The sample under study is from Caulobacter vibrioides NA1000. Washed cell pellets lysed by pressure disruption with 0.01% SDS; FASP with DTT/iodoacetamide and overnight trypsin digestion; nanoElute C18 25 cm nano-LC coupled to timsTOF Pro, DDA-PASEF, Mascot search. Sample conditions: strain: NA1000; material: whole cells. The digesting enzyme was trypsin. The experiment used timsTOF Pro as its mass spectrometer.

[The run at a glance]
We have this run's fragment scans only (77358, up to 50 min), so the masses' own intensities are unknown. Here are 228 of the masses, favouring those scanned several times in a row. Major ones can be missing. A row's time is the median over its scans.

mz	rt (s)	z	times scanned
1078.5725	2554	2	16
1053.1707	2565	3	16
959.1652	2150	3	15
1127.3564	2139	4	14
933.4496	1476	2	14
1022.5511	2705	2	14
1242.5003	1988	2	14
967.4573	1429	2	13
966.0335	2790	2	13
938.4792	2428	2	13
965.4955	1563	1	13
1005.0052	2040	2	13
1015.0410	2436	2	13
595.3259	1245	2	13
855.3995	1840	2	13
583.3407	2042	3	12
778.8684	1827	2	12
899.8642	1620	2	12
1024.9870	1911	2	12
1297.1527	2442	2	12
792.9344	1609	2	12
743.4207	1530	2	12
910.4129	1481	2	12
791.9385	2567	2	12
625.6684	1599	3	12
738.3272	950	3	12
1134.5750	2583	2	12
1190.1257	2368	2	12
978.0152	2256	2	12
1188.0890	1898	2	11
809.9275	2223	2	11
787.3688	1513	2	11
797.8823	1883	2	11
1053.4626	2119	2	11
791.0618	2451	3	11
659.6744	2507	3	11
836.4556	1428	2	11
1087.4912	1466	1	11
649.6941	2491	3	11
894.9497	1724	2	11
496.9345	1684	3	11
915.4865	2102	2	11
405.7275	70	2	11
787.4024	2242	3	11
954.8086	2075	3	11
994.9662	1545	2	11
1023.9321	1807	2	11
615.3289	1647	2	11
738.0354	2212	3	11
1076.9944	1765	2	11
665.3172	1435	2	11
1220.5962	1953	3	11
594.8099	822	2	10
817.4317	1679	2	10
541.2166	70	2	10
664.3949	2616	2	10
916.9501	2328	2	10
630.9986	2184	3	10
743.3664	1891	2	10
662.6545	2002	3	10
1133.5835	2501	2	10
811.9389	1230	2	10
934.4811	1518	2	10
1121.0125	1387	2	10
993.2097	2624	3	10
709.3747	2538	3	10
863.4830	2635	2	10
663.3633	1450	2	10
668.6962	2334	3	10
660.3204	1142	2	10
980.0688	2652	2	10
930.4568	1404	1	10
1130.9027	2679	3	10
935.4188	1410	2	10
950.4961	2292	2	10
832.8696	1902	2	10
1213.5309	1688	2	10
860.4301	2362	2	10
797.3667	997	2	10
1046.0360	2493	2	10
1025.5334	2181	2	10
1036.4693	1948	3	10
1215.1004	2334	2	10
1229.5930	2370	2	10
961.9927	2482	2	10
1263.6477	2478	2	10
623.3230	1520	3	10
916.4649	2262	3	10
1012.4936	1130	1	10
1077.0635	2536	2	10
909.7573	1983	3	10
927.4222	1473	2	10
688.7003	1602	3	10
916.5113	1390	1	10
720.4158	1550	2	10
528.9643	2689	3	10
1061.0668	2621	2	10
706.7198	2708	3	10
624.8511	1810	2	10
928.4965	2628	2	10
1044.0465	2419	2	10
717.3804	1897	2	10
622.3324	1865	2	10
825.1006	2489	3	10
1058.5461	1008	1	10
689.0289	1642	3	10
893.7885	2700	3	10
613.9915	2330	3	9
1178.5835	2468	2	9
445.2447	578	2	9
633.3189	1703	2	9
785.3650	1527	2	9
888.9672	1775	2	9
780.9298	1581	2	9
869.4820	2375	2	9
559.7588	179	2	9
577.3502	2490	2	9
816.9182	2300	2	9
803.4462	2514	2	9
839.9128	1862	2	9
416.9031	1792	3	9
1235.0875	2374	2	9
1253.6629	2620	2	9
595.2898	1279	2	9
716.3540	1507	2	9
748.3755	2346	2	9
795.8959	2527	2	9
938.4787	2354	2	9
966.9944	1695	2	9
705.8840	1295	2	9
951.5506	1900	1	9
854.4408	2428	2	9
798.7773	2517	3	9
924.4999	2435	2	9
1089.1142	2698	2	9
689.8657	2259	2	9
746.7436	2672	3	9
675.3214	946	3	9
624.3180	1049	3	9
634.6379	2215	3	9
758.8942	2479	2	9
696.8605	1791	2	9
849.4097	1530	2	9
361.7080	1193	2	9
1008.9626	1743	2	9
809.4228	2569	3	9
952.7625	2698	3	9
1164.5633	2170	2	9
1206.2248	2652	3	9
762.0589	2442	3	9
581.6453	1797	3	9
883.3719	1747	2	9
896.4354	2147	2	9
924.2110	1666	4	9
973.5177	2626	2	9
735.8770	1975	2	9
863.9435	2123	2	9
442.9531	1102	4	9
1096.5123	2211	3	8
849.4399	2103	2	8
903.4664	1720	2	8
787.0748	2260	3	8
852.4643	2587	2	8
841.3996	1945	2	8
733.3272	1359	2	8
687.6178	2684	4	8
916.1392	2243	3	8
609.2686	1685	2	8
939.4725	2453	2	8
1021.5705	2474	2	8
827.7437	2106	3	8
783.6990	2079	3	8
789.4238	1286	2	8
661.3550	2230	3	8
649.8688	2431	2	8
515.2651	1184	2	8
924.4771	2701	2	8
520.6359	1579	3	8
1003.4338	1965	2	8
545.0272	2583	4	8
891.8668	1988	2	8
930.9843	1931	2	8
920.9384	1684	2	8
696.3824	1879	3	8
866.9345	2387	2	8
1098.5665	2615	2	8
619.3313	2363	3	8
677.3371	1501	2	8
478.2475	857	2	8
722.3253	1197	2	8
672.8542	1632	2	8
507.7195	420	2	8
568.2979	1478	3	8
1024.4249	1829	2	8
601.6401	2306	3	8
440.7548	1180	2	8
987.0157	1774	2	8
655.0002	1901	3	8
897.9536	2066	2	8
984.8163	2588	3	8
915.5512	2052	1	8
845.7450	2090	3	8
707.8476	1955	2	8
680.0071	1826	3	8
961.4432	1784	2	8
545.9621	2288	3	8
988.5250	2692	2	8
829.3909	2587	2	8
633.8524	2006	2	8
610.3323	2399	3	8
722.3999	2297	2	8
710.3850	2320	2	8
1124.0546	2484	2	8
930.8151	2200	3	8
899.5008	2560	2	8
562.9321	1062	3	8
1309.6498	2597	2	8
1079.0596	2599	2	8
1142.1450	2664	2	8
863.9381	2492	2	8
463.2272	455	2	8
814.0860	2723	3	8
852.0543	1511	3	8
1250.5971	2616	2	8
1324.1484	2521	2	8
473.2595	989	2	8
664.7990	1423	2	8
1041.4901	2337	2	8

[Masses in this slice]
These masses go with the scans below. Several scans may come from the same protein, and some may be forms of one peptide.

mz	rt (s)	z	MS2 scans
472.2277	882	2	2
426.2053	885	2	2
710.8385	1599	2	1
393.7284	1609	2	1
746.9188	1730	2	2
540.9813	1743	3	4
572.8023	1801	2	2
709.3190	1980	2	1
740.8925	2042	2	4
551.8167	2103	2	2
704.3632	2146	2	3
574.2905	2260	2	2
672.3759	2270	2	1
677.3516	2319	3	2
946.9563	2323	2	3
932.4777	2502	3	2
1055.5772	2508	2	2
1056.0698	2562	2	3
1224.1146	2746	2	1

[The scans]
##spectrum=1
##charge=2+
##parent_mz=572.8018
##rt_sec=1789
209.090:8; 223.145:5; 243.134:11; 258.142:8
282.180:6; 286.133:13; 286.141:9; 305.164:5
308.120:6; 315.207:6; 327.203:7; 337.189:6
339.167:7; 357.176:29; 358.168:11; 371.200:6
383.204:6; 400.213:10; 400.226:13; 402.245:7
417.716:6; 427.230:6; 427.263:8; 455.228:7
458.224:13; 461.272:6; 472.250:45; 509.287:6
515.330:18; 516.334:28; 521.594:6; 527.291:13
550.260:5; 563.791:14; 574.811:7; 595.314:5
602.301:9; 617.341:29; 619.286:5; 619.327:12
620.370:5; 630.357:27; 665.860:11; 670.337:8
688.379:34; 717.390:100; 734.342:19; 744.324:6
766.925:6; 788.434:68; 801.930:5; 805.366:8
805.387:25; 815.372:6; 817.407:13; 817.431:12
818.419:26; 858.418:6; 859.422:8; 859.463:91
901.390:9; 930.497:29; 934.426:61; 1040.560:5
Peptide: DGLAASDIQVR
ID confidence: confident
Source protein: Methyl-accepting chemotaxis protein (CCNA_00538, A0A0H3C5P6)
What each peak is: 258.142 = a3, 286.141 = b3, 339.167 = b4-H2O, 357.176 = b4, 402.245 = y3, 515.330 = y4, 563.791 = precursor-H2O 2+, 630.357 = y5, 717.390 = y6, 788.434 = y7, 859.463 = y8
Apparently also in the isolation window: NVLEAAGLNSR/2 at m/z 572.31, with 327.203 = b3, 617.341 = y6, 688.379 = y7, 930.497 = y9

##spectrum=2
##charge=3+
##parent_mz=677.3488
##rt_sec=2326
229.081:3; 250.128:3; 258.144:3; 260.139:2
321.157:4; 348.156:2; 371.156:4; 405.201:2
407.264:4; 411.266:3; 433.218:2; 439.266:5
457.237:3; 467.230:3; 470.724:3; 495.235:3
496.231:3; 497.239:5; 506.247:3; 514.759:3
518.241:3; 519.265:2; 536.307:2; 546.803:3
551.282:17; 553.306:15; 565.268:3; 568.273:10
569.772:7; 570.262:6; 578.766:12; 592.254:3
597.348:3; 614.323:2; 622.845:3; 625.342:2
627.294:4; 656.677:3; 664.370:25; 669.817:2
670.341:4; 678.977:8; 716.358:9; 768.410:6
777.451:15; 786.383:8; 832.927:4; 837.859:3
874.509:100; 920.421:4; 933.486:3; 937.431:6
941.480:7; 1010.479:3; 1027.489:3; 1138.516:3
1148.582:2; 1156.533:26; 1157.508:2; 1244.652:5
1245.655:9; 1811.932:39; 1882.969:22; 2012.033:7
Peptide: FAFEKYPGSEPLLTTAMK
ID confidence: confident
Source protein: Carbamoyl phosphate synthase large chain (carB, Q9A4D6)
What each peak is: 258.144 = int(EK), 348.156 = int(AFE), 371.156 = int(PGSE), 433.218 = y4-NH3, 470.724 = b8 2+, 551.282 = y5, 568.273 = int(FEKY), 569.772 = b10-H2O 2+, 570.262 = b10-NH3 2+, 578.766 = b10 2+, 614.323 = y12-NH3 2+, 627.294 = b11 2+, 664.370 = y6, 768.410 = y14 2+, 777.451 = y7, 786.383 = b6, 832.927 = y15 2+, 874.509 = y8, 1027.489 = b9, 1138.516 = b10-H2O, 1156.533 = b10, 1244.652 = y12, 1811.932 = y16, 1882.969 = y17

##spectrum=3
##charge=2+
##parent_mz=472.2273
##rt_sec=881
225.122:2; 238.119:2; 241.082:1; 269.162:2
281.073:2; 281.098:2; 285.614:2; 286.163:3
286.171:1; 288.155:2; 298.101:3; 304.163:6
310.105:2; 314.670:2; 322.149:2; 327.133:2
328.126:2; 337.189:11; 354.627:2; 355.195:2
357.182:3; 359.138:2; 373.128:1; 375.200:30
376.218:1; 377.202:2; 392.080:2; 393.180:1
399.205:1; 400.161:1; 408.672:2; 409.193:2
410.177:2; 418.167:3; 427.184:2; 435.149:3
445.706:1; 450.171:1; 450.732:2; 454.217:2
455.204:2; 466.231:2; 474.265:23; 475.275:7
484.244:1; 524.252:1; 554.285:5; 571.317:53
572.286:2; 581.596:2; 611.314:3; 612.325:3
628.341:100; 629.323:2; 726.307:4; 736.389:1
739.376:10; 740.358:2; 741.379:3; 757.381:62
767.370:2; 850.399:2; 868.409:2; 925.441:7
Peptide: GEEGPVAER
ID confidence: confident
Source protein: Cytochrome bd-type quinol oxidase, subunit 2 cydB (cydB, A0A0H3C6L1)
What each peak is: 286.163 = y5 2+, 298.101 = b3-H2O, 304.163 = y2, 314.670 = y6 2+, 357.182 = y3-H2O, 375.200 = y3, 474.265 = y4, 554.285 = y5-NH3, 571.317 = y5, 611.314 = y6-NH3, 628.341 = y6, 739.376 = y7-H2O, 740.358 = y7-NH3, 757.381 = y7, 868.409 = y8-H2O

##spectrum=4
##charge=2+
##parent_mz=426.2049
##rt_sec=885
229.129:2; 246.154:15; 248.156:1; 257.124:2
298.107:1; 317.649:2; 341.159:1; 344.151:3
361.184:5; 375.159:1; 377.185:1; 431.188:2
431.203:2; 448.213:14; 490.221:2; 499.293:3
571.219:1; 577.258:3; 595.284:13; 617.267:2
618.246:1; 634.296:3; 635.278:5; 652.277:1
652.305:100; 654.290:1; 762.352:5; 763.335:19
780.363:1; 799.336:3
Peptide: AQGFSDAR
ID confidence: confident
Source protein: Carbamoyl phosphate synthase large chain (carB, Q9A4D6)
What each peak is: 229.129 = a3, 246.154 = y2, 257.124 = b3, 317.649 = y6-H2O 2+, 344.151 = y3-NH3, 361.184 = y3, 431.188 = y4-NH3, 448.213 = y4, 595.284 = y5, 634.296 = y6-H2O, 635.278 = y6-NH3, 652.305 = y6, 762.352 = y7-H2O, 763.335 = y7-NH3, 780.363 = y7

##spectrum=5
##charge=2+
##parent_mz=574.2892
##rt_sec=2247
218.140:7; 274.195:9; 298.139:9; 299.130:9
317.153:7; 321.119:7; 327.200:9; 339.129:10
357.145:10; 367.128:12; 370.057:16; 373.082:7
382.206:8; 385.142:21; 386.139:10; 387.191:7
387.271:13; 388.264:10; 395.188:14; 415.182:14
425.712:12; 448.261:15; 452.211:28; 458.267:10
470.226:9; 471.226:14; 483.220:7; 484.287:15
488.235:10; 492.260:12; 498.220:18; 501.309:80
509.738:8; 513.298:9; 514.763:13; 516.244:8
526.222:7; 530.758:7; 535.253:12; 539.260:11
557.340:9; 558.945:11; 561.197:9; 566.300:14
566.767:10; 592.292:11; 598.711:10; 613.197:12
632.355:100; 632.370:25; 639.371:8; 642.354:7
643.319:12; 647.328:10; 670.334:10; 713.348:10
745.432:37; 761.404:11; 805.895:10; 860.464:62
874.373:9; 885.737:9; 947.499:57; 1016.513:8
Peptide: EASDLMNLVR
ID confidence: confident
Source protein: Methyl-accepting chemotaxis protein (CCNA_00538, A0A0H3C5P6)
What each peak is: 327.200 = int(NLV), 385.142 = b4-H2O, 387.271 = y3, 484.287 = y4-NH3, 498.220 = b5-H2O, 501.309 = y4, 632.355 = y5, 745.432 = y6, 860.464 = y7, 947.499 = y8

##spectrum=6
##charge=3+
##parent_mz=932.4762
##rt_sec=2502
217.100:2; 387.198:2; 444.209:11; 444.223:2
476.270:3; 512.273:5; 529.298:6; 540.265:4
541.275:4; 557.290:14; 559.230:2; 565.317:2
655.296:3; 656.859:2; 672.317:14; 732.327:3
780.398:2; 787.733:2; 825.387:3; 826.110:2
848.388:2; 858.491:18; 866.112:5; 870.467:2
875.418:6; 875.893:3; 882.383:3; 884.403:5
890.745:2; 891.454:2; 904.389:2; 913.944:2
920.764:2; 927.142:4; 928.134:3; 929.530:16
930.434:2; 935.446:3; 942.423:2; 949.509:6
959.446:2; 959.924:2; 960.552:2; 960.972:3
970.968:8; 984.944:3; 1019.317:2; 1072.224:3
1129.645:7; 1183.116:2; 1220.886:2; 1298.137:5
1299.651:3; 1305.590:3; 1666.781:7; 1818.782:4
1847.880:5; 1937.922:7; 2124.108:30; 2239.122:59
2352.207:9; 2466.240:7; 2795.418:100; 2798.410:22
Peptide: SIENIDPMGVHTGDSITVAPALTLTDK
ID confidence: probable
Source protein: Carbamoyl phosphate synthase large chain (carB, Q9A4D6)
What each peak is: 444.209 = b4, 476.270 = y4, 529.298 = a5, 540.265 = b5-NH3, 557.290 = b5, 565.317 = y11 2+, 655.296 = b6-NH3, 656.859 = y13-NH3 2+, 672.317 = b6, 825.387 = b16-NH3 2+, 858.491 = y8, 870.467 = y17 2+, 875.418 = b17-H2O 2+, 875.893 = b17-NH3 2+, 884.403 = b17 2+, 929.530 = y9, 1129.645 = y11, 1298.137 = y25 2+, 1666.781 = b16, 1937.922 = b19, 2124.108 = y21, 2239.122 = y22, 2352.207 = y23, 2466.240 = y24, 2795.418 = precursor

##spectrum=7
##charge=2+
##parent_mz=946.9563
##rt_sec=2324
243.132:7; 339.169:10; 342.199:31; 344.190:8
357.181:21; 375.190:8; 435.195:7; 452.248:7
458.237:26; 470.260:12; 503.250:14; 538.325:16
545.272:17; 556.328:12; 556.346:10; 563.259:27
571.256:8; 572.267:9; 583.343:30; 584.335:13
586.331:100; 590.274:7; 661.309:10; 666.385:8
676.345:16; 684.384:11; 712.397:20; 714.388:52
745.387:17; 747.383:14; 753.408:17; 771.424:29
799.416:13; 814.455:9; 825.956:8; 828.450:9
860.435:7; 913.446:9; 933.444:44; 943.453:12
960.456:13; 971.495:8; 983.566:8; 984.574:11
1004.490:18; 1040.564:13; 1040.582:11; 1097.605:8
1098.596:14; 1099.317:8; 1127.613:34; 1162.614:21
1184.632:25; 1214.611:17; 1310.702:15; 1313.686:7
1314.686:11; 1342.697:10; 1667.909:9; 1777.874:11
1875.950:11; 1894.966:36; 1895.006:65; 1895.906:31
Peptide: SSVTQSADLAGEAIGAMER
ID confidence: confident
Source protein: Methyl-accepting chemotaxis protein (CCNA_00538, A0A0H3C5P6)
What each peak is: 357.181 = b4-H2O, 375.190 = b4, 435.195 = y3, 503.250 = b5, 563.259 = y5, 572.267 = b6-H2O, 590.274 = b6, 661.309 = b7, 676.345 = y6, 747.383 = y7, 933.444 = y9, 943.453 = b10-NH3, 960.456 = b10, 1004.490 = y10

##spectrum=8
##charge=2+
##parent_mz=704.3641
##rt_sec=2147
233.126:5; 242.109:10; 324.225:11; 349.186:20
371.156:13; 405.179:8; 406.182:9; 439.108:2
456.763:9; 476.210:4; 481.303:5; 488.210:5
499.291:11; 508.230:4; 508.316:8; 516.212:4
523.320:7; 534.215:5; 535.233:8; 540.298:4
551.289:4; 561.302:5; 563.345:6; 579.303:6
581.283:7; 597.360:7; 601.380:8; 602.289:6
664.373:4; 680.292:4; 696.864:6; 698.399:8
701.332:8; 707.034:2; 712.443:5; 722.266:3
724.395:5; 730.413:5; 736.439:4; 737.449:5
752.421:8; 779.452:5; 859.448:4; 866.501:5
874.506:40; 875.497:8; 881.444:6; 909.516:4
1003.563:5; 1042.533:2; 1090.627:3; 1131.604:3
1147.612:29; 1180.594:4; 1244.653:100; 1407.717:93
Compared with scan 2, this peptide measures about 622.31 Da lighter. The peaks in common include that scan's y5, y6, y8 and y12. Moved by the same mass: scan 2's b9 to 405.179 (b4 here), b10 to 534.215 (b5 here).
Peptide: YPGSEPLLTTAMK
ID confidence: confident
Source protein: Carbamoyl phosphate synthase large chain (carB, Q9A4D6)
What each peak is: 233.126 = a2, 349.186 = y3, 371.156 = int(PGSE), 405.179 = b4, 516.212 = b5-H2O, 534.215 = b5, 551.289 = y5, 597.360 = int(PLLTTA), 664.373 = y6, 874.506 = y8, 1003.563 = y9, 1147.612 = y11, 1244.653 = y12, 1407.717 = precursor

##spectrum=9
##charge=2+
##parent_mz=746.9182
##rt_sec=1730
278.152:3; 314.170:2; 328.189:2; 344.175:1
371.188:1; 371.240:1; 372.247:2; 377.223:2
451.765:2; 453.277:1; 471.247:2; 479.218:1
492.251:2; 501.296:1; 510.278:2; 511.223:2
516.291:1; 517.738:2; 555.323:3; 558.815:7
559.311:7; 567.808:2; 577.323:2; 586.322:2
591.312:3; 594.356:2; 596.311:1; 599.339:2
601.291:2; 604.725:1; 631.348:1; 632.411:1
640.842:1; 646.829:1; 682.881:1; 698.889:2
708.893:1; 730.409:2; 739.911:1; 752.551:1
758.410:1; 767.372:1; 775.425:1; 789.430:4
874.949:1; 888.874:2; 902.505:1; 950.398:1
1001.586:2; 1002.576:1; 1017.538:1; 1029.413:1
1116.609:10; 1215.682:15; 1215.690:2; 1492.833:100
Peptide: VLEGRPHIVDVMK
ID confidence: confident
Source protein: Carbamoyl phosphate synthase large chain (carB, Q9A4D6)
What each peak is: 278.152 = y2, 314.170 = int(VDV), 377.223 = y3, 451.765 = b8 2+, 492.251 = y4, 501.296 = b9 2+, 555.323 = b5, 558.815 = b10 2+, 567.808 = y10-NH3 2+, 591.312 = y5, 599.339 = b11-H2O 2+, 640.842 = y11 2+, 789.430 = b7, 902.505 = b8, 1001.586 = b9, 1116.609 = b10, 1215.682 = b11, 1492.833 = precursor

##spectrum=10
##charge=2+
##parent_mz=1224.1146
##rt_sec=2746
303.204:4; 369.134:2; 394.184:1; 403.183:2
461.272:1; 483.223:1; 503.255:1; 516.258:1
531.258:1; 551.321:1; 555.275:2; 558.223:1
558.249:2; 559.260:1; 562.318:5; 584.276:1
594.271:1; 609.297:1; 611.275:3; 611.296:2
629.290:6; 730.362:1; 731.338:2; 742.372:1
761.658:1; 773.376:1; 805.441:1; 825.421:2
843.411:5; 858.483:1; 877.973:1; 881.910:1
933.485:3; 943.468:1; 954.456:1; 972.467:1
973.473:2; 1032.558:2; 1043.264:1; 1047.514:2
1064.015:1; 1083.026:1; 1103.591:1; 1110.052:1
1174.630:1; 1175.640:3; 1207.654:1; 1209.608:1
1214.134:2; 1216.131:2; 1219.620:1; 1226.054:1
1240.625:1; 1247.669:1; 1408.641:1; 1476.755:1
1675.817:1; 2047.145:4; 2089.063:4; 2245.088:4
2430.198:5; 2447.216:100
Peptide: TEQQAATLEQTAAAVEELTSAVGK at M+1
ID confidence: probable
What each peak is: 303.204 = y3, 461.272 = y5, 558.249 = b5, 562.318 = y6, 611.275 = b6-H2O, 629.290 = b6, 825.421 = b8-H2O, 843.411 = b8, 933.485 = y9, 954.456 = b9-H2O, 972.467 = b9, 973.473 = b9 isotope, 1032.558 = y10, 1103.591 = y11, 1174.630 = y12, 1175.640 = y12 isotope

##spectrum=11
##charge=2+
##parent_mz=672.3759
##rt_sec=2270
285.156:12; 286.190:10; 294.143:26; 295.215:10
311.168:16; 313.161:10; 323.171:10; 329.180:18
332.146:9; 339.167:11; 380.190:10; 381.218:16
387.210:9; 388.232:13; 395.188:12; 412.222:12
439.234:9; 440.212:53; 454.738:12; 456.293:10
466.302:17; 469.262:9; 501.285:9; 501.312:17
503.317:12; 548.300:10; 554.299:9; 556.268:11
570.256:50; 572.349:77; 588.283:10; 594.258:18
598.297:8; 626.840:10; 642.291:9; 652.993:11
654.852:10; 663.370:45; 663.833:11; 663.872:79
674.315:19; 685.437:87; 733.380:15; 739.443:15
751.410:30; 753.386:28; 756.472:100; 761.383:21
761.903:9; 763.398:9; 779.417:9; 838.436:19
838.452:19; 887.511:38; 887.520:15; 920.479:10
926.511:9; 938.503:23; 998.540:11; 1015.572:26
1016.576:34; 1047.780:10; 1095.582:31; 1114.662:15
Peptide: QTVQMALALNVR
ID confidence: confident
Source protein: Carbamoyl phosphate synthase large chain (carB, Q9A4D6)
What each peak is: 311.168 = b3-H2O, 329.180 = b3, 388.232 = y3, 439.234 = b4-H2O, 440.212 = b4-NH3, 501.312 = y4, 572.349 = y5, 588.283 = b5, 642.291 = b6-NH3, 663.370 = precursor-H2O 2+, 663.872 = precursor-NH3 2+, 685.437 = y6, 739.443 = y7-NH3, 756.472 = y7, 887.511 = y8, 938.503 = b9-H2O, 998.540 = y9-NH3, 1015.572 = y9, 1114.662 = y10

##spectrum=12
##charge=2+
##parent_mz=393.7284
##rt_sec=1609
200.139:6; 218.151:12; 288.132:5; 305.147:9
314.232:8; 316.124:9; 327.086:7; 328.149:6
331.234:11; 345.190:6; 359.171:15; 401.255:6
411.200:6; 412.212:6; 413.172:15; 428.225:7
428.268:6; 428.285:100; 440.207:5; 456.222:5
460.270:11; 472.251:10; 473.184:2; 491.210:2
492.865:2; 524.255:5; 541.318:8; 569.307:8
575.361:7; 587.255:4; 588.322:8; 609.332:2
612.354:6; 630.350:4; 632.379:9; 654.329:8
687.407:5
Peptide: AT[Dehydrated]GFPIAK
ID confidence: probable
Source protein: Carbamoyl phosphate synthase large chain (carB, Q9A4D6)
What each peak is: 200.139 = y2-H2O, 218.151 = y2, 288.132 = int(T[Dehydrated]GF), 331.234 = y3, 359.171 = b4, 428.285 = y4, 456.222 = b5, 569.307 = b6, 575.361 = y5, 632.379 = y6

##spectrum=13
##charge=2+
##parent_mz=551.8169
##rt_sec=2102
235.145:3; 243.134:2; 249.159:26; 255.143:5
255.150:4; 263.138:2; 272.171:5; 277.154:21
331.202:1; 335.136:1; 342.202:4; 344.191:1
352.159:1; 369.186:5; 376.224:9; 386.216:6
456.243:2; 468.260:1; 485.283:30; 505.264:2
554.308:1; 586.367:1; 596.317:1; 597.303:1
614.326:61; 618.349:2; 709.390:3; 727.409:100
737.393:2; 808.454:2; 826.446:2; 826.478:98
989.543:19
Peptide: IYVLEVNPR
ID confidence: confident
Source protein: Carbamoyl phosphate synthase large chain (carB, Q9A4D6)
What each peak is: 235.145 = int(YV-CO), 243.134 = int(LE), 249.159 = a2, 255.143 = y2-NH3, 263.138 = int(YV), 272.171 = y2, 277.154 = b2, 342.202 = int(VLE), 369.186 = y3-NH3, 376.224 = b3, 386.216 = y3, 456.243 = int(LEVN), 468.260 = y4-NH3, 485.283 = y4, 505.264 = int(YVLE), 596.317 = y5-H2O, 597.303 = y5-NH3, 614.326 = y5, 618.349 = b5, 727.409 = y6, 826.478 = y7, 989.543 = y8

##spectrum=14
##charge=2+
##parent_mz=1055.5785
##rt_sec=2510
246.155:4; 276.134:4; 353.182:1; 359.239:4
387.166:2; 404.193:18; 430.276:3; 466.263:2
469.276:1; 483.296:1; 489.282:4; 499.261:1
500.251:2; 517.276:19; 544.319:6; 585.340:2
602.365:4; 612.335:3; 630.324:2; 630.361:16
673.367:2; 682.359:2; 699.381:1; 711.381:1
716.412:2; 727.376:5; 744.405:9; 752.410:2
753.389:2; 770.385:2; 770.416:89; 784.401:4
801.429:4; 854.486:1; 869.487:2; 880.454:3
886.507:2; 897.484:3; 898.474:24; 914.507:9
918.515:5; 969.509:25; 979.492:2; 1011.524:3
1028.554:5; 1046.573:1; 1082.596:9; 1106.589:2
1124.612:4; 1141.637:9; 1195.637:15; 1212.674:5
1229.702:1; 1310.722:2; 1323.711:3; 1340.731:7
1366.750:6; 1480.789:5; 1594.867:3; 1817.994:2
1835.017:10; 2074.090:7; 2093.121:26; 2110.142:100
Peptide: FQQLLNGLNIAQPENAIAR
ID confidence: confident
Source protein: Carbamoyl phosphate synthase large chain (carB, Q9A4D6)
What each peak is: 246.155 = y2, 276.134 = b2, 359.239 = y3, 387.166 = b3-NH3, 404.193 = b3, 430.276 = y4, 469.276 = int(QLLN), 483.296 = int(QQLL), 489.282 = a4, 499.261 = b4-H2O, 500.251 = b4-NH3, 517.276 = b4, 544.319 = y5, 602.365 = a5, 630.361 = b5, 673.367 = y6, 716.412 = a6, 727.376 = b6-NH3, 744.405 = b6, 752.410 = y7-H2O, 753.389 = y7-NH3, 770.416 = y7, 784.401 = b7-NH3, 801.429 = b7, 897.484 = b8-NH3, 898.474 = y8, 914.507 = b8, 969.509 = y9, 1011.524 = b9-NH3, 1028.554 = b9, 1046.573 = precursor-H2O 2+, 1082.596 = y10, 1124.612 = b10-NH3, 1141.637 = b10, 1195.637 = b11-NH3, 1212.674 = b11, 1323.711 = b12-NH3, 1340.731 = b12, 1366.750 = y13, 1480.789 = y14, 1817.994 = y17-NH3, 1835.017 = y17, 2110.142 = precursor

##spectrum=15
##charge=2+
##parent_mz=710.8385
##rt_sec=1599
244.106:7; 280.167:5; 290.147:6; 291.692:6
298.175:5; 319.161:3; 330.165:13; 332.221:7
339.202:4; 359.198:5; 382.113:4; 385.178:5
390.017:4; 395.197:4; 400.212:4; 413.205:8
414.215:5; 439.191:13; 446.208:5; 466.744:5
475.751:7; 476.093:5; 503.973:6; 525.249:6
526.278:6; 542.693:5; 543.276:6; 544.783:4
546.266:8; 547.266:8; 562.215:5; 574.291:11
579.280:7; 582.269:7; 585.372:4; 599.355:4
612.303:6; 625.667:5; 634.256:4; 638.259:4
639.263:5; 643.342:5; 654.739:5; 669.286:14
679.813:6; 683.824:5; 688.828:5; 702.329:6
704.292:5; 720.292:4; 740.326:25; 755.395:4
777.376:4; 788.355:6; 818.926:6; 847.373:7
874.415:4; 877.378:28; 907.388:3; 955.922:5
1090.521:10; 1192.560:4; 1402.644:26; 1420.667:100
Peptide: DLTTLHASYEDR
ID confidence: confident
Source protein: Methyl-accepting chemotaxis protein (CCNA_00538, A0A0H3C5P6)
What each peak is: 290.147 = y2, 330.165 = b3, 413.205 = b4-H2O, 439.191 = y7 2+, 526.278 = b5-H2O, 546.266 = y9 2+, 669.286 = y5, 702.329 = precursor-NH3 2+, 740.326 = y6, 877.378 = y7, 1192.560 = y10, 1420.667 = precursor

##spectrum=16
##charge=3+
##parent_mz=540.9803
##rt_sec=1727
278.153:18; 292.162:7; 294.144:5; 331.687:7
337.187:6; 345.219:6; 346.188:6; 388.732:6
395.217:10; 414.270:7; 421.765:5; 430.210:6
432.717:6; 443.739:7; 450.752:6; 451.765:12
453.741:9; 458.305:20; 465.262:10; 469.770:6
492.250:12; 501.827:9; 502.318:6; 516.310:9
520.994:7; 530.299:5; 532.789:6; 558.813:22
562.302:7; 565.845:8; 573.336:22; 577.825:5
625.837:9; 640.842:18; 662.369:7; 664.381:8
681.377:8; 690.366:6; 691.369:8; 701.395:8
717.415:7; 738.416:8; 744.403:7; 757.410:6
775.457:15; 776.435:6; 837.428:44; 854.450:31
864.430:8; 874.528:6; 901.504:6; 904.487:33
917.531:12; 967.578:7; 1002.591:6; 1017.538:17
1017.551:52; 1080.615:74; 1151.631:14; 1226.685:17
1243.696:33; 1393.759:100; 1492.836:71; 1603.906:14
Compared with scan 9, the neutral mass is about 128.10 Da heavier. Recurring here: that scan's y2, y4 and y11 2+. Moved by the same mass: that scan's b7 to 917.531 (b8 here).
Peptide: KVLEGRPHIVDVMK
ID confidence: confident
Source protein: Carbamoyl phosphate synthase large chain (carB, Q9A4D6)
What each peak is: 278.153 = y2, 450.752 = b8-NH3 2+, 465.262 = y12 3+, 492.250 = y4, 562.302 = int(PHIVD), 640.842 = y11 2+, 917.531 = b8, 1151.631 = y10, 1393.759 = y12, 1492.836 = y13

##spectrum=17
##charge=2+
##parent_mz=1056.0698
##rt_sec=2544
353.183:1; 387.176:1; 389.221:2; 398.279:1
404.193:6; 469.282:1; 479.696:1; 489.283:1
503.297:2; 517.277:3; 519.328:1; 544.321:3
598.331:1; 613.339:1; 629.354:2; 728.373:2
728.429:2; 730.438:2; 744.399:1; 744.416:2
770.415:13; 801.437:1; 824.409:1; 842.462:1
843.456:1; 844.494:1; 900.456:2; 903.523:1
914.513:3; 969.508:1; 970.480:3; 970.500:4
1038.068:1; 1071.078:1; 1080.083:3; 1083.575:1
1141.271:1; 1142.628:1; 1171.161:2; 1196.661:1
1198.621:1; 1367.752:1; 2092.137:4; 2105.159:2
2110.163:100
Against scan 14, the neutral mass is about 0.98 Da heavier. Recurring here: that scan's b3, b4, b6, b7, b8, y5 and y7. Moved by the same mass: that scan's y9 to 970.500, y10 to 1083.575, y13 to 1367.752.
Peptide: FQQLLNGLNIAQ[Deamidated]PENAIAR
ID confidence: likely
Other possibilities: FQQLLNGLN[Deamidated]IAQPENAIAR (unlikely)
Source protein: Carbamoyl phosphate synthase large chain (carB, Q9A4D6)
What each peak is, taking the likeliest candidate: 404.193 = b3, 489.283 = a4, 517.277 = b4, 544.321 = y5, 613.339 = b5-NH3, 744.399 = b6, 770.415 = y7, 801.437 = b7, 914.513 = b8, 970.500 = y9, 1083.575 = y10, 1367.752 = y13

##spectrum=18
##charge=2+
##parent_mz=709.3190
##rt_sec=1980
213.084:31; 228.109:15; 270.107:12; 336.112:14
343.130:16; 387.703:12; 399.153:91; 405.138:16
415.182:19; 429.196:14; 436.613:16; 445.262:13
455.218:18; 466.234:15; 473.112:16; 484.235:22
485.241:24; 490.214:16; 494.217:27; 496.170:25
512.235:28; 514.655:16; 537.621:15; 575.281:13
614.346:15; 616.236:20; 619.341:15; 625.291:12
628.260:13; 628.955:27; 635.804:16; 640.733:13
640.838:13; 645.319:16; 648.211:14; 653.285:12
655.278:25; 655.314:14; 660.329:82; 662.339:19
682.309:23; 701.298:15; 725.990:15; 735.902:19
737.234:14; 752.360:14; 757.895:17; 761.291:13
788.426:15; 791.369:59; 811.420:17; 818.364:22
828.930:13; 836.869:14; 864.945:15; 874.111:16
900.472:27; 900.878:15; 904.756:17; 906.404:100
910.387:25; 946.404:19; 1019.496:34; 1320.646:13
Peptide: GPDELDMGAEIDR
ID confidence: probable
Source protein: Methyl-accepting chemotaxis protein (CCNA_00538, A0A0H3C5P6)
What each peak is: 270.107 = b3, 399.153 = b4, 429.196 = int(AEID), 494.217 = b5-H2O, 512.235 = b5, 660.329 = y6, 791.369 = y7, 906.404 = y8, 1019.496 = y9

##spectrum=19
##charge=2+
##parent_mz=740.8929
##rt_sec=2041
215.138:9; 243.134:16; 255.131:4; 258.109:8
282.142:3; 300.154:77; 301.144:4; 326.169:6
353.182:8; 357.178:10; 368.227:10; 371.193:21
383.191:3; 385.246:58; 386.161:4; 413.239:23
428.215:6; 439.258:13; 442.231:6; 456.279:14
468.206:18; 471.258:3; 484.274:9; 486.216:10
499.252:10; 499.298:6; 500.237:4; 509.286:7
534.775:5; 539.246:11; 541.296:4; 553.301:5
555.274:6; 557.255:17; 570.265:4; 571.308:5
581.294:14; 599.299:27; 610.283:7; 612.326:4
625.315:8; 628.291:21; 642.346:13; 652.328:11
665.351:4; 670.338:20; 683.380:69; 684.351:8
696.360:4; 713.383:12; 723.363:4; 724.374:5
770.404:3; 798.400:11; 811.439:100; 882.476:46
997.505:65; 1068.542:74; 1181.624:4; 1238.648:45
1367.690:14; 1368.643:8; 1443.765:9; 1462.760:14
Peptide: IEGLADAAGPSNPLR
ID confidence: confident
Source protein: Cytochrome bd-type quinol oxidase, subunit 2 cydB (cydB, A0A0H3C6L1)
What each peak is: 215.138 = a2, 243.134 = b2, 258.109 = int(ADA), 282.142 = b3-H2O, 300.154 = b3, 357.178 = int(GLAD), 368.227 = y3-NH3, 371.193 = int(EGLA), 385.246 = a4, 413.239 = b4, 456.279 = a5, 484.274 = b5, 499.252 = y10 2+, 499.298 = y4, 534.775 = y11 2+, 571.308 = a6, 581.294 = b6-H2O, 599.299 = b6, 642.346 = a7, 652.328 = b7-H2O, 670.338 = b7, 683.380 = y6, 684.351 = y14 2+, 723.363 = b8-H2O, 770.404 = a9, 798.400 = b9, 811.439 = y8, 882.476 = y9, 997.505 = y10, 1068.542 = y11, 1181.624 = y12, 1238.648 = y13, 1367.690 = y14

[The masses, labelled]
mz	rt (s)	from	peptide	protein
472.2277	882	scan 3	GEEGPVAER	cydB
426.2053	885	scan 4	AQGFSDAR	carB
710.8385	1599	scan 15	DLTTLHASYEDR	Methyl-accepting chemotaxis protein (A0A0H3C5P6)
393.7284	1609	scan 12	AT[Dehydrated]GFPIAK	carB
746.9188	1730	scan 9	VLEGRPHIVDVMK	carB
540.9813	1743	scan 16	KVLEGRPHIVDVMK	carB
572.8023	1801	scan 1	DGLAASDIQVR	Methyl-accepting chemotaxis protein (A0A0H3C5P6)
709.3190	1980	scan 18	GPDELDMGAEIDR	Methyl-accepting chemotaxis protein (A0A0H3C5P6)
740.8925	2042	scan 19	IEGLADAAGPSNPLR	cydB
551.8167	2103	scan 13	IYVLEVNPR	carB
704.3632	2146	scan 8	YPGSEPLLTTAMK	carB
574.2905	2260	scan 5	EASDLMNLVR	Methyl-accepting chemotaxis protein (A0A0H3C5P6)
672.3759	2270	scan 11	QTVQMALALNVR	carB
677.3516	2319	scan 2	FAFEKYPGSEPLLTTAMK	carB
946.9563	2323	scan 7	SSVTQSADLAGEAIGAMER	Methyl-accepting chemotaxis protein (A0A0H3C5P6)
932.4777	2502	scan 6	SIENIDPMGVHTGDSITVAPALTLTDK	carB
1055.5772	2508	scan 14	FQQLLNGLNIAQPENAIAR	carB
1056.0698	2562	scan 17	FQQLLNGLNIAQ[Deamidated]PENAIAR (site uncertain)	carB
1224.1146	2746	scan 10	TEQQAATLEQTAAAVEELTSAVGK at M+1	-

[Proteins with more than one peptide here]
- Scans 1, 5, 7, 15 and 18: 5 peptides of Methyl-accepting chemotaxis protein (CCNA_00538, A0A0H3C5P6). These scans cover residues 69-93, 108-118, 407-425 and 576-585 of its 598 residues.
- Scans 2, 4, 6, 8, 9, 11, 12, 13, 14, 16 and 17: 10 peptides of Carbamoyl phosphate synthase large chain (carB, Q9A4D6). These scans cover residues 233-259, 314-321, 362-379, 496-503, 690-708, 824-835, 854-862 and 1019-1032 of its 1099 residues.
- Scans 3 and 19: 2 peptides of Cytochrome bd-type quinol oxidase, subunit 2 cydB (cydB, A0A0H3C6L1). These scans cover residues 195-203 and 235-249 of its 383 residues.